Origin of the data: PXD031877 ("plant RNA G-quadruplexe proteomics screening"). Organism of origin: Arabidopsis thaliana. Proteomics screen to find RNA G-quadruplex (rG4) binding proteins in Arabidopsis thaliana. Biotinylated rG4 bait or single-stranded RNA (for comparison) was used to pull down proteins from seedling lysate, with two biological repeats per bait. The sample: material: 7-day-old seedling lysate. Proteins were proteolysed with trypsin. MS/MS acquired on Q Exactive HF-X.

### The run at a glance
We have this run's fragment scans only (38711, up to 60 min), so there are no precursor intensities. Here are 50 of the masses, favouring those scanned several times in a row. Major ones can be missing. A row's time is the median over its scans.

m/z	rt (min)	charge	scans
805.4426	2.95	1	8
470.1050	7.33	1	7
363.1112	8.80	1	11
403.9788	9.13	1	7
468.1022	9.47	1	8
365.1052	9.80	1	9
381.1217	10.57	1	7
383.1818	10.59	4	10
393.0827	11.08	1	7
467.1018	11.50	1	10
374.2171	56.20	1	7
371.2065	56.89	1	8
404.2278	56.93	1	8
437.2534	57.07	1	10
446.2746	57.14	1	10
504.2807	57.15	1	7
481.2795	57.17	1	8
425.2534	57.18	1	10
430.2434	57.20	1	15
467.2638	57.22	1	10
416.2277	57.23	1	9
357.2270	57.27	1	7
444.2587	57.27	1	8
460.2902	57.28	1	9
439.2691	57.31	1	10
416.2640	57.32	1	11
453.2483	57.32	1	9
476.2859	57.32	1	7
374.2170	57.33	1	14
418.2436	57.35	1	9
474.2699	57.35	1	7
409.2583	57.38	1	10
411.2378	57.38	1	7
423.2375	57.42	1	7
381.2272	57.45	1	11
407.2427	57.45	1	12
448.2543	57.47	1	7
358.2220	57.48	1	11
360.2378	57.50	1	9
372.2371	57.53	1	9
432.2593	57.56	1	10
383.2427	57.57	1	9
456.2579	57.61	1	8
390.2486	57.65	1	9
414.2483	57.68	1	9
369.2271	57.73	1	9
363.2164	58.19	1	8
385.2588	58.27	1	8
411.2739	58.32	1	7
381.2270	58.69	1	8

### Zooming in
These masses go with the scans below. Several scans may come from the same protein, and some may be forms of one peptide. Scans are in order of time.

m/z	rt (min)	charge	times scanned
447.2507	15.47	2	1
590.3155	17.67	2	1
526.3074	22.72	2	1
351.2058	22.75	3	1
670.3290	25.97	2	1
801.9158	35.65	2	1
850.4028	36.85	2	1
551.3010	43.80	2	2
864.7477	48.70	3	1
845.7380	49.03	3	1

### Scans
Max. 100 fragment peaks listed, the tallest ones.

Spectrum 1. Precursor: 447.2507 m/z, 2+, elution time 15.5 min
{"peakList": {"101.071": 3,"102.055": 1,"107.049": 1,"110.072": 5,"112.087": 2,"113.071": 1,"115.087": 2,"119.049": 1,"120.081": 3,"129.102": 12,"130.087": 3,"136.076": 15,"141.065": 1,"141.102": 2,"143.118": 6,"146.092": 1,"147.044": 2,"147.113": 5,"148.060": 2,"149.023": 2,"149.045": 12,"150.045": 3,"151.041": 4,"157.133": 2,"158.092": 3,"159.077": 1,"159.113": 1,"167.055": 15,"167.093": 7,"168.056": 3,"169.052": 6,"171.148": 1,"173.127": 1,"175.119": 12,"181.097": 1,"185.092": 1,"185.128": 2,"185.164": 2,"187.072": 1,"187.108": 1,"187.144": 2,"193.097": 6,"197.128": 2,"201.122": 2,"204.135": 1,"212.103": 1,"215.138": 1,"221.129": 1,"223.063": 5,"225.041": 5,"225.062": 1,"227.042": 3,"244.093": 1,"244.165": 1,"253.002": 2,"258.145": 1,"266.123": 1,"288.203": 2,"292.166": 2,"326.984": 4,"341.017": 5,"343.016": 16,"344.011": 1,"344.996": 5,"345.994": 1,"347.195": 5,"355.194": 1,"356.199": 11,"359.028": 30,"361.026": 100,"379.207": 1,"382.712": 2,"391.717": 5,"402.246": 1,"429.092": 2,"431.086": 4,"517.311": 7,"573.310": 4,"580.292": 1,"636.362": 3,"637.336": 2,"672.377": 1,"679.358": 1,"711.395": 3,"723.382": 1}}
Peak identities:
- 175.12: y1+
- 288.20: y2+
- 402.25: y3+
- 636.36: y5+
- 723.38: y6+
- 258.15: b2+
- 355.19: b3+
- 158.09: y1-NH3+
- 143.12: a1+
- 110.07: immonium H
- 112.09: immonium R-NH3
Candidates:
#1 [Carbamidomethyl]-ISPHNLR (long shot)
#2 ISPH[Carbamidomethyl]NLR (long shot)
From: Calmodulin-binding transcription activator 6 (CAMTA6, Q9LSP8), if the peptide is right

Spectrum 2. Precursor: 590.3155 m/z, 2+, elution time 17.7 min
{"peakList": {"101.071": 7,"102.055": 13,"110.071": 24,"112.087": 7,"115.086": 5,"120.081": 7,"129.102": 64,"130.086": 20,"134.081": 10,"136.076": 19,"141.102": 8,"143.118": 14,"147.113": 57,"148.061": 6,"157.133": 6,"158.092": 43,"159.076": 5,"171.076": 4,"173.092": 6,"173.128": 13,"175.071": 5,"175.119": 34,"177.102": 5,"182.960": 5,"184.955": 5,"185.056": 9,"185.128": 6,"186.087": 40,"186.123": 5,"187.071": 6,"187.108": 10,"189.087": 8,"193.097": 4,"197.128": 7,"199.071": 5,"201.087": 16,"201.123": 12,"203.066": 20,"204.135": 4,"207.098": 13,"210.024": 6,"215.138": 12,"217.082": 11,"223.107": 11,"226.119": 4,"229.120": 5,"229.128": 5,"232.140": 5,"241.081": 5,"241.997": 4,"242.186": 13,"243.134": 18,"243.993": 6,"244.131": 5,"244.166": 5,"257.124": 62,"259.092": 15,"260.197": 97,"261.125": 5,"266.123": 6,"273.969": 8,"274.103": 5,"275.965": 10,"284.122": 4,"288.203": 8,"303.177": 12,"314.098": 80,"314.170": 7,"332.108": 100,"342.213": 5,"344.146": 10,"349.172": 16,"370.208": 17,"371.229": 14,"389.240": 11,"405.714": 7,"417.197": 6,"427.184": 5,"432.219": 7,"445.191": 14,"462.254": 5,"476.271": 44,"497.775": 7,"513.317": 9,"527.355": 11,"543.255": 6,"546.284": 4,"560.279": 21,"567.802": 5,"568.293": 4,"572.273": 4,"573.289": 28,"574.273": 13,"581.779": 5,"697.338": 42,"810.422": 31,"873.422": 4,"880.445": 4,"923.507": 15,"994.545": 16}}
Peak identities:
- 175.12: y1+
- 303.18: y3+
- 432.22: y4+
- 560.28: y5+
- 697.34: y6+
- 349.17: y6++
- 810.42: y7+
- 405.71: y7++
- 923.51: y8+
- 462.25: y8++
- 994.55: y9+
- 497.78: y9++
- 186.09: b2+
- 257.12: b3+
- 370.21: b4+
- 543.26: y5-NH3+
- 158.09: a2+
- 229.13: a3+
- 342.21: a4+
- 101.07: immonium Q
- 102.06: immonium E
- 110.07: immonium H
- 112.09: immonium R-NH3
Candidates:
#1 [Carbamidomethyl]-GAALLHQEGAR (likely)
From: Ribose-phosphate pyrophosphokinase 5, chloroplastic (PRS5, O64888) (or a close relative), if the peptide is right

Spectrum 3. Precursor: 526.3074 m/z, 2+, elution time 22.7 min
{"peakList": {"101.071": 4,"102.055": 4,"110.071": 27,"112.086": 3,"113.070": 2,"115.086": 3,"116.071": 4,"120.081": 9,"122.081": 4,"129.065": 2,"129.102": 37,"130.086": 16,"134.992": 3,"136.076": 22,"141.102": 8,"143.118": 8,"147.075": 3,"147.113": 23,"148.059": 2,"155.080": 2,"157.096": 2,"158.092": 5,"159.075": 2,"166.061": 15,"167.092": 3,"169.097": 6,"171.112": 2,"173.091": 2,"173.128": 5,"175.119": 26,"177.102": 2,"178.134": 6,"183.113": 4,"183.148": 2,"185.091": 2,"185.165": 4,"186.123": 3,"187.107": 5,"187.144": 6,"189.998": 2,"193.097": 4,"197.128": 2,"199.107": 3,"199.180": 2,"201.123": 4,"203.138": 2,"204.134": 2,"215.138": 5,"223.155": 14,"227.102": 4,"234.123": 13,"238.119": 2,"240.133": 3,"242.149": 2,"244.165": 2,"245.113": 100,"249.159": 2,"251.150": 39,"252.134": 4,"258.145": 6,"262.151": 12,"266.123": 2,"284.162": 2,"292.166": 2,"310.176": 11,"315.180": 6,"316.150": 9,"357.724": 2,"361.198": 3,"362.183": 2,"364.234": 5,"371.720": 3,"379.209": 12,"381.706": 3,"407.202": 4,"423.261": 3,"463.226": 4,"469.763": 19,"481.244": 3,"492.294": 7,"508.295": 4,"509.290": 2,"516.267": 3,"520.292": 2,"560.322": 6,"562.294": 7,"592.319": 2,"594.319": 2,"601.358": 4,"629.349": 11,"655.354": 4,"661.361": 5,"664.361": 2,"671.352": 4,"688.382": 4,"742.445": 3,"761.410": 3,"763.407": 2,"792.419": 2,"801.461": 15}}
Peak identities:
- 147.11: y1+
- 310.18: y2+
- 423.26: y3+
- 560.32: y4+
- 688.38: y5+
- 801.46: y6+
- 469.76: y7++
- 251.15: b2+
- 364.23: b3+
- 492.29: b4+
- 629.35: b5+
- 315.18: b5++
- 371.72: b6++
- 129.10: y1-H2O+
- 130.09: y1-NH3+
- 292.17: y2-H2O+
- 671.35: y5-NH3+
- 223.16: a2+
- 601.36: a5+
- 379.21: int(HLQ)
- 516.27: int(HLQH)
- 101.07: immonium Q
- 110.07: immonium H
- 136.08: immonium Y
Candidates:
#1 LHLQHLYK (near certain)
From: Annexin D4 (ANN4, Q9ZVJ6)

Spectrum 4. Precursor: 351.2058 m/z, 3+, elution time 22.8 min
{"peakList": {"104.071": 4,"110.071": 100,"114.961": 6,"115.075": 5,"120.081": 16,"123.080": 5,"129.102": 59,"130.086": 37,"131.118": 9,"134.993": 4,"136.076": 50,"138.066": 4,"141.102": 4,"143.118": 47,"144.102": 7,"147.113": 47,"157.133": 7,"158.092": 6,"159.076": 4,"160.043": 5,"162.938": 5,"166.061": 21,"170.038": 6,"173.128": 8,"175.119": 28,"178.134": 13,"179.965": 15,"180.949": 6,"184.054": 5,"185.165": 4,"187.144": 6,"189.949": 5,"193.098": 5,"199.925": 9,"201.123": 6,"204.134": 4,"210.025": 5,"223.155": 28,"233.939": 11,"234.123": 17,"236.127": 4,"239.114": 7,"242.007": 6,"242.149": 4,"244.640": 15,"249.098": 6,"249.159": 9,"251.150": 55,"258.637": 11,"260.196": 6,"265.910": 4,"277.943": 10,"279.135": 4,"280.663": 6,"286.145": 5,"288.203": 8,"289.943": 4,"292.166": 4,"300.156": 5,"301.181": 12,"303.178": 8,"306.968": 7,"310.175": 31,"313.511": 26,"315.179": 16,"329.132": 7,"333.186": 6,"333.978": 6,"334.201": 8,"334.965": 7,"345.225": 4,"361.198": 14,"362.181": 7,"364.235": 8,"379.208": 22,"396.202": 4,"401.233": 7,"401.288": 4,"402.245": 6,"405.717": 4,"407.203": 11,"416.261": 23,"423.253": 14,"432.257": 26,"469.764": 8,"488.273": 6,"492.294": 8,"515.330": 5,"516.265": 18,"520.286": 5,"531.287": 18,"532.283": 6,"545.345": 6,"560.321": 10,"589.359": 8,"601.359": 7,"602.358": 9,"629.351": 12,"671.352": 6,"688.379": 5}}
Same neutral mass as scan 3, at another charge and at about the same time. Shared peaks include that scan's b4+, b5+, b5++, y1+, y2+, y4+, y5+ and y7++.
Peak identities:
- 147.11: y1+
- 310.18: y2+
- 560.32: y4+
- 280.66: y4++
- 688.38: y5+
- 401.23: y6++
- 469.76: y7++
- 313.51: y7+++
- 251.15: b2+
- 364.24: b3+
- 492.29: b4+
- 629.35: b5+
- 315.18: b5++
- 129.10: y1-H2O+
- 130.09: y1-NH3+
- 292.17: y2-H2O+
- 671.35: y5-NH3+
- 223.16: a2+
- 601.36: a5+
- 379.21: int(HLQ)
- 516.27: int(HLQH)
- 110.07: immonium H
- 136.08: immonium Y
Candidates:
#1 LHLQHLYK (near certain)
From: Annexin D4 (ANN4, Q9ZVJ6)

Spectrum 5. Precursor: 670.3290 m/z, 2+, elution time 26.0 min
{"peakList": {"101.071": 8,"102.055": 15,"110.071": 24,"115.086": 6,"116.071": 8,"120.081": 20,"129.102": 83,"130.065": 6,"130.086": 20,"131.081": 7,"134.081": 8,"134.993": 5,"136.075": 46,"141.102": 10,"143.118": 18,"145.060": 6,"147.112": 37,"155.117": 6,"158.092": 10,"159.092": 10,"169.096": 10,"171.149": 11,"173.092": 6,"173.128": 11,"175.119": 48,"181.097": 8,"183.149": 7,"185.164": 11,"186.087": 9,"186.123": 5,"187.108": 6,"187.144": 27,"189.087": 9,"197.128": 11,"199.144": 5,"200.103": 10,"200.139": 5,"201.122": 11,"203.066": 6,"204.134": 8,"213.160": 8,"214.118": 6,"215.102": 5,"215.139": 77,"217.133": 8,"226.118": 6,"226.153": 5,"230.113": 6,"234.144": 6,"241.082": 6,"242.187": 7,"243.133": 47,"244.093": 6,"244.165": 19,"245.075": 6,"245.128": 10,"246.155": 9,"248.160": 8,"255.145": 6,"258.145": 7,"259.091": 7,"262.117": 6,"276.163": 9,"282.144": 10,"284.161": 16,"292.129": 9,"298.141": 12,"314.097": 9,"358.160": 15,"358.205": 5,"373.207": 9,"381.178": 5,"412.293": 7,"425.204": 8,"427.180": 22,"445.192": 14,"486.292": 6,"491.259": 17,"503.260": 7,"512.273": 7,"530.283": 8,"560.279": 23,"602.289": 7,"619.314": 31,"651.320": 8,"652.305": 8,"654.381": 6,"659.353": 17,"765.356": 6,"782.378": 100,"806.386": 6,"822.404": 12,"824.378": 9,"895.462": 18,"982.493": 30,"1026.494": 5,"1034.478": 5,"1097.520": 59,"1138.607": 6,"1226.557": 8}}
Peak identities:
- 175.12: y1+
- 276.16: y2+
- 491.26: y4+
- 619.31: y5+
- 782.38: y6+
- 895.46: y7+
- 982.49: y8+
- 1097.52: y9+
- 1226.56: y10+
- 243.13: b2+
- 358.16: b3+
- 445.19: b4+
- 158.09: y1-NH3+
- 602.29: y5-NH3+
- 765.36: y6-NH3+
- 427.18: b4-H2O+
- 215.14: a2+
- 173.13: int(SI-CO)
- 201.12: int(SI)
- 203.07: int(DS)
- 245.08: int(ED)
- 292.13: int(YQ)
- 101.07: immonium Q
- 102.06: immonium E
- 136.08: immonium Y
Candidates:
#1 LEDSIYQNTTR (near certain)
From: Ribose-phosphate pyrophosphokinase 5, chloroplastic (PRS5, O64888)

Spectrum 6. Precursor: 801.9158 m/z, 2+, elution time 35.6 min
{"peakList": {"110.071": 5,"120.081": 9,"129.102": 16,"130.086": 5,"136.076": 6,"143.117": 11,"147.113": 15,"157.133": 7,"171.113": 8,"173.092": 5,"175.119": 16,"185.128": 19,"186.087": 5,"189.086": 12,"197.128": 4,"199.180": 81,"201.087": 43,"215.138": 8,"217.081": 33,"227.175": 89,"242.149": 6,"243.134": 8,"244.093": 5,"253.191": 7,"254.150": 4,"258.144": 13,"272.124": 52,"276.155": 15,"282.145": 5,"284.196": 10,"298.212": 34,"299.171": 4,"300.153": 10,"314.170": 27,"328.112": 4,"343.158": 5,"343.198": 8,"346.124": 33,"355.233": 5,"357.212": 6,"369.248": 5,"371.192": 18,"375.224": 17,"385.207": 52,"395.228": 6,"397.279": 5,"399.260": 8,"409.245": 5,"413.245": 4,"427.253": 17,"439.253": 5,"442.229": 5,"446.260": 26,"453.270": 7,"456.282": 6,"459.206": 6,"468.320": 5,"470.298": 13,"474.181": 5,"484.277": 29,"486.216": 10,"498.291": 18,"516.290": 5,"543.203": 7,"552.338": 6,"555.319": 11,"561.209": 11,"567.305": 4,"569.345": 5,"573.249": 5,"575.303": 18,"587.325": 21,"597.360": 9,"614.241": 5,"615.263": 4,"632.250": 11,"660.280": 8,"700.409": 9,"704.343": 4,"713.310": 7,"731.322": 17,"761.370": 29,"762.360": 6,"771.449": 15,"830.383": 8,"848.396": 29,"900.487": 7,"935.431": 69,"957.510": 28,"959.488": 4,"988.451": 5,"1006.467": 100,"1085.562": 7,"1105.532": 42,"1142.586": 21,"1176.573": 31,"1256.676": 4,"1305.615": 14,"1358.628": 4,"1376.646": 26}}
Peak identities:
- 147.11: y1+
- 276.16: y2+
- 375.22: y3+
- 446.26: y4+
- 575.30: y5+
- 704.34: y6+
- 761.37: y7+
- 848.40: y8+
- 935.43: y9+
- 1006.47: y10+
- 1105.53: y11+
- 1176.57: y12+
- 1305.62: y13+
- 1376.65: y14+
- 227.18: b2+
- 298.21: b3+
- 427.25: b4+
- 498.29: b5+
- 597.36: b6+
- 129.10: y1-H2O+
- 130.09: y1-NH3+
- 258.14: y2-H2O+
- 357.21: y3-H2O+
- 830.38: y8-H2O+
- 988.45: y10-H2O+
- 409.25: b4-H2O+
- 199.18: a2+
- 399.26: a4+
- 470.30: a5+
- 143.12: int(AV-CO)
- 157.13: int(LA-CO)
- 171.11: int(AV)
- 173.09: int(AE-CO)
- 185.13: int(LA)
- 201.09: int(AE)
- 242.15: int(AVA)
- 272.12: int(AEA)
- 282.15: int(EAV-H2O)
- 300.15: int(EAV)
- 314.17: int(LAE)
- 371.19: int(AEAV)
- 385.21: int(LAEA)
Candidates:
#1 ILAEAVASSGEEAVEK (near certain)
From: Annexin D4 (ANN4, Q9ZVJ6)

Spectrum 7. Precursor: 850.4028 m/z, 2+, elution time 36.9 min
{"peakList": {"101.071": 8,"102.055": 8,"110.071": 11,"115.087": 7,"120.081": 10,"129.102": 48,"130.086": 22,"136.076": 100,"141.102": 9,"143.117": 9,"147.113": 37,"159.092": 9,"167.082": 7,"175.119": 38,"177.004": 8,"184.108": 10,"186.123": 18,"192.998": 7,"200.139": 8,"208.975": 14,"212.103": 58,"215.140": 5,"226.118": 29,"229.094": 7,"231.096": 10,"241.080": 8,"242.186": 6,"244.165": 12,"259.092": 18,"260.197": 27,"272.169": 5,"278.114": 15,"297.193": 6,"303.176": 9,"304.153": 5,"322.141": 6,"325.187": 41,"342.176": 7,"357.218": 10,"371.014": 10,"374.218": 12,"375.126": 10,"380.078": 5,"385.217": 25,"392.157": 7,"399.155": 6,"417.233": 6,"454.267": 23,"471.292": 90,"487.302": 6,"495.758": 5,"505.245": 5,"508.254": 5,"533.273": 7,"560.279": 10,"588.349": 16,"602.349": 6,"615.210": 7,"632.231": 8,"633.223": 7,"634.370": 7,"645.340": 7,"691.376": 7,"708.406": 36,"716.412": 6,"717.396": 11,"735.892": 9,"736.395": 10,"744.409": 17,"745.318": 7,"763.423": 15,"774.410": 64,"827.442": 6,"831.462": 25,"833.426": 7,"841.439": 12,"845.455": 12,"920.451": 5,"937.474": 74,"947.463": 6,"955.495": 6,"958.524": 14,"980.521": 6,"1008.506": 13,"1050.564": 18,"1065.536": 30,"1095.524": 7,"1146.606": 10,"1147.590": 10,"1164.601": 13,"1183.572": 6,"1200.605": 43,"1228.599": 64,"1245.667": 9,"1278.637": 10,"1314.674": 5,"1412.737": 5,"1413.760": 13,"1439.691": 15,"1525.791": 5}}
Peak identities:
- 175.12: y1+
- 303.18: y2+
- 374.22: y3+
- 487.30: y4+
- 588.35: y5+
- 717.40: y6+
- 774.41: y7+
- 937.47: y8+
- 1050.56: y9+
- 1164.60: y10+
- 1278.64: y11+
- 259.09: b2+
- 920.45: y8-NH3+
- 1146.61: y10-H2O+
- 1147.59: y10-NH3+
- 241.08: b2-H2O+
- 632.23: b5-H2O+
- 633.22: b5-NH3+
- 745.32: b6-H2O+
- 102.06: a1+
- 231.10: a2+
- 342.18: int(NNL)
- 392.16: int(YNN)
- 101.07: immonium Q
- 136.08: immonium Y
Candidates:
#1 EEYNNLYGETLAQR (near certain)
From: Annexin D4 (ANN4, Q9ZVJ6)
Apparently also in the isolation window: RVEPYVTYGYPNLK (2+, m/z 849.95): y1+ 147.11, y2+ 260.20, b3+ 385.22, y4+ 471.29, b5+ 645.34, y6+ 691.38, b6+ 744.41, b7+ 845.46, y8+ 955.50, b9+ 1065.54, b10+ 1228.60, y11+ 1314.67, b12+ 1439.69

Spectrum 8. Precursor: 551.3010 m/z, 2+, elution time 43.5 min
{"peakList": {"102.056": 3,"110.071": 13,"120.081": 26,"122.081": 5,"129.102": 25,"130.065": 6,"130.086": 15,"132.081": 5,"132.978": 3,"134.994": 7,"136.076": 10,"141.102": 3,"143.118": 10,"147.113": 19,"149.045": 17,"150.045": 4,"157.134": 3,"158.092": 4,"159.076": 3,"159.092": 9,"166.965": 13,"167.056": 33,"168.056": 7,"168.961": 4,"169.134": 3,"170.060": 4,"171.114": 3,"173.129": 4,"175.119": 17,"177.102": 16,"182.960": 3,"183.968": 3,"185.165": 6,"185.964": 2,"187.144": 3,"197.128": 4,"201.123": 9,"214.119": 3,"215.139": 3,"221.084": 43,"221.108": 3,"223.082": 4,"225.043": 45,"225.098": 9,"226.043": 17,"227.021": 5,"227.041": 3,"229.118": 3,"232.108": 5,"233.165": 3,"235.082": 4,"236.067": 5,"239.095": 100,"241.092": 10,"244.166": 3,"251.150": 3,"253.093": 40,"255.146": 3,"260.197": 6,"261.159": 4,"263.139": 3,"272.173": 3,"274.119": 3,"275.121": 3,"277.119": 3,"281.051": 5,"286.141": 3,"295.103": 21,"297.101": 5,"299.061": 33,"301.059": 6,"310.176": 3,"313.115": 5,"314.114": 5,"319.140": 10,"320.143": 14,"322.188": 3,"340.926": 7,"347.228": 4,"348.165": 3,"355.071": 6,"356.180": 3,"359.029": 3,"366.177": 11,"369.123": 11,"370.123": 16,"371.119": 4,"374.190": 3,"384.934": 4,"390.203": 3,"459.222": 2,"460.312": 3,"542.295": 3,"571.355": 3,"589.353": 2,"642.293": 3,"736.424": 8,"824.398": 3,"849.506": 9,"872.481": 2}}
Peak identities:
- 147.11: y1+
- 260.20: y2+
- 347.23: y3+
- 460.31: y4+
- 589.35: y5+
- 736.42: y6+
- 849.51: y7+
- 253.09: b2+
- 366.18: b3+
- 642.29: b5+
- 129.10: y1-H2O+
- 130.09: y1-NH3+
- 235.08: b2-H2O+
- 348.17: b3-H2O+
- 824.40: b7-H2O+
- 225.10: a2+
- 542.30: p-H2O++
- 390.20: int(LFE)
- 102.06: immonium E
- 110.07: immonium H
- 120.08: immonium F
Candidates:
#1 DHLFELSLK (near certain)
From: Calmodulin-binding transcription activator 6 (CAMTA6, Q9LSP8)

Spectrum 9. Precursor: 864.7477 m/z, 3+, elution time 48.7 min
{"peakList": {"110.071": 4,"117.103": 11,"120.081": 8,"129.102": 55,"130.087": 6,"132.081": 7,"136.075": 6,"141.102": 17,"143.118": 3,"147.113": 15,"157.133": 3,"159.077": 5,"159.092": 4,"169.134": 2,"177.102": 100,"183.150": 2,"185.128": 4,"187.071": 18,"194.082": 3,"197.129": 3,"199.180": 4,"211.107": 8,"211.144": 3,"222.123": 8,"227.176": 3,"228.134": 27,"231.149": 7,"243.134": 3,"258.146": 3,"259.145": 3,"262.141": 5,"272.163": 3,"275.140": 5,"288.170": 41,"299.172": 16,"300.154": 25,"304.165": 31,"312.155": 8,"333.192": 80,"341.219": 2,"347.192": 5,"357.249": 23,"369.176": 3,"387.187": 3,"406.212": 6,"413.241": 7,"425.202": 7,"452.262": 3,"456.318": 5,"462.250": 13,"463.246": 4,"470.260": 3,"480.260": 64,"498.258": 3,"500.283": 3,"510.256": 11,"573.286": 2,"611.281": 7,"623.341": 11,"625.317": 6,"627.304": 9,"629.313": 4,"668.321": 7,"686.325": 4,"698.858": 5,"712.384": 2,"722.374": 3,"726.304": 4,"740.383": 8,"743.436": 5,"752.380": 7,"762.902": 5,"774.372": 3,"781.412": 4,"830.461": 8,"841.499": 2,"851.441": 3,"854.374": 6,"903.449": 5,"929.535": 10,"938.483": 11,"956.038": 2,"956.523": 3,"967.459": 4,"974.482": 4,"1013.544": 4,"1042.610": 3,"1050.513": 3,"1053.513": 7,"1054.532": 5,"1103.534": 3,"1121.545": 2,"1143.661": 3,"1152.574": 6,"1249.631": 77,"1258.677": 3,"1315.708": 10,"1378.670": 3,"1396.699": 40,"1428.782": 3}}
Peak identities:
- 147.11: y1+
- 262.14: y2+
- 425.20: y3+
- 611.28: y4+
- 726.30: y5+
- 854.37: y6+
- 967.46: y7+
- 1152.57: y8+
- 228.13: b2+
- 299.17: b3+
- 129.10: y1-H2O+
- 130.09: y1-NH3+
- 211.11: b2-NH3+
- 136.08: immonium Y
- 159.09: immonium W
Candidates:
#1 VQALEEANNDLENK[Carbamidomethyl]IQDWYDK (long shot)

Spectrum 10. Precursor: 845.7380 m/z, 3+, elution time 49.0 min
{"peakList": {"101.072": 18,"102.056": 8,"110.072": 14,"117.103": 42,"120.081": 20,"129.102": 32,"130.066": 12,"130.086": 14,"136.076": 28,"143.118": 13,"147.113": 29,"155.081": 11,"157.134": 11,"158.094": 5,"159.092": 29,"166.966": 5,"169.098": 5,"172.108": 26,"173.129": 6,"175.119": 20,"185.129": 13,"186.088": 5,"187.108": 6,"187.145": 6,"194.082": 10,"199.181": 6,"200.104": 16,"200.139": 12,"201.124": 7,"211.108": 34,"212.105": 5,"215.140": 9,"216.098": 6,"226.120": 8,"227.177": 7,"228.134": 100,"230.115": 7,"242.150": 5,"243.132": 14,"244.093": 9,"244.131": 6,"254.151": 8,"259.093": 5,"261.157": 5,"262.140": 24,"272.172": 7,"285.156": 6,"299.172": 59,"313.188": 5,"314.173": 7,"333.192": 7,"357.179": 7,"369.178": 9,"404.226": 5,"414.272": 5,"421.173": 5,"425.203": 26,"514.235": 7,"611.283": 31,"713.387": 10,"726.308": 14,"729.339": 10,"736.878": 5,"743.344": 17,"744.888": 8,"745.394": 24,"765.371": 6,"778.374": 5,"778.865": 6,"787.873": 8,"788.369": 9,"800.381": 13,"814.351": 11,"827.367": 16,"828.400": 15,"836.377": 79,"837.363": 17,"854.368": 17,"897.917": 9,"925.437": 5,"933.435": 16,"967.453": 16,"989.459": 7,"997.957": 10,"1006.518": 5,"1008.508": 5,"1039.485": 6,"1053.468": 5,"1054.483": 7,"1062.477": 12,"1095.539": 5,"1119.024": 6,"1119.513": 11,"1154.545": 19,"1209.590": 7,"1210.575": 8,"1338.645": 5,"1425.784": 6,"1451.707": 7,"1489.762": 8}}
Peak identities:
- 147.11: y1+
- 262.14: y2+
- 425.20: y3+
- 611.28: y4+
- 726.31: y5+
- 854.37: y6+
- 967.45: y7+
- 1095.54: y8+
- 1209.59: y9+
- 1338.65: y10+
- 1451.71: y11+
- 897.92: y14++
- 933.44: y15++
- 997.96: y16++
- 1062.48: y17++
- 1119.02: y18++
- 1154.55: y19++
- 228.13: b2+
- 299.17: b3+
- 129.10: y1-H2O+
- 130.09: y1-NH3+
- 244.13: y2-H2O+
- 1053.47: y17-H2O++
- 211.11: b2-NH3+
- 200.14: a2+
- 157.13: int(AL-CO)
- 158.09: int(AN-CO)
- 172.11: int(QA-CO)
- 185.13: int(AL)
- 186.09: int(AN)
- 200.10: int(QA)
- 215.14: int(LE-CO)
- 216.10: int(EN-CO)
- 242.15: int(IQ)
- 243.13: int(LE)
- 244.09: int(EN)
- 259.09: int(EE)
- 313.19: int(QAL)
- 314.17: int(ALE)
- 357.18: int(LEN)
- 101.07: immonium Q
- 102.06: immonium E
- 136.08: immonium Y
- 159.09: immonium W
Candidates:
#1 VQALEEANNDLENKIQDWYDK (near certain)

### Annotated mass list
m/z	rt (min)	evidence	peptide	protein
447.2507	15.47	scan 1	[Carbamidomethyl]-ISPHNLR (only a guess)	CAMTA6, if the peptide is right
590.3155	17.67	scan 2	[Carbamidomethyl]-GAALLHQEGAR (uncertain)	PRS5 (or a close relative), if the peptide is right
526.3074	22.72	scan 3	LHLQHLYK	ANN4
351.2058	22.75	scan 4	LHLQHLYK	ANN4
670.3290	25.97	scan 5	LEDSIYQNTTR	PRS5
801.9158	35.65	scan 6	ILAEAVASSGEEAVEK	ANN4
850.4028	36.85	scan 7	EEYNNLYGETLAQR	ANN4
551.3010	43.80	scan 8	DHLFELSLK	CAMTA6
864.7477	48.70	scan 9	VQALEEANNDLENK[Carbamidomethyl]IQDWYDK (only a guess)	-
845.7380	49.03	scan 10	VQALEEANNDLENKIQDWYDK	-

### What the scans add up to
- Scans 3, 4, 6 and 7: 3 peptides of Annexin D4 (ANN4, Q9ZVJ6). These scans cover residues 177-192, 205-212 and 285-298 of its 319 residues.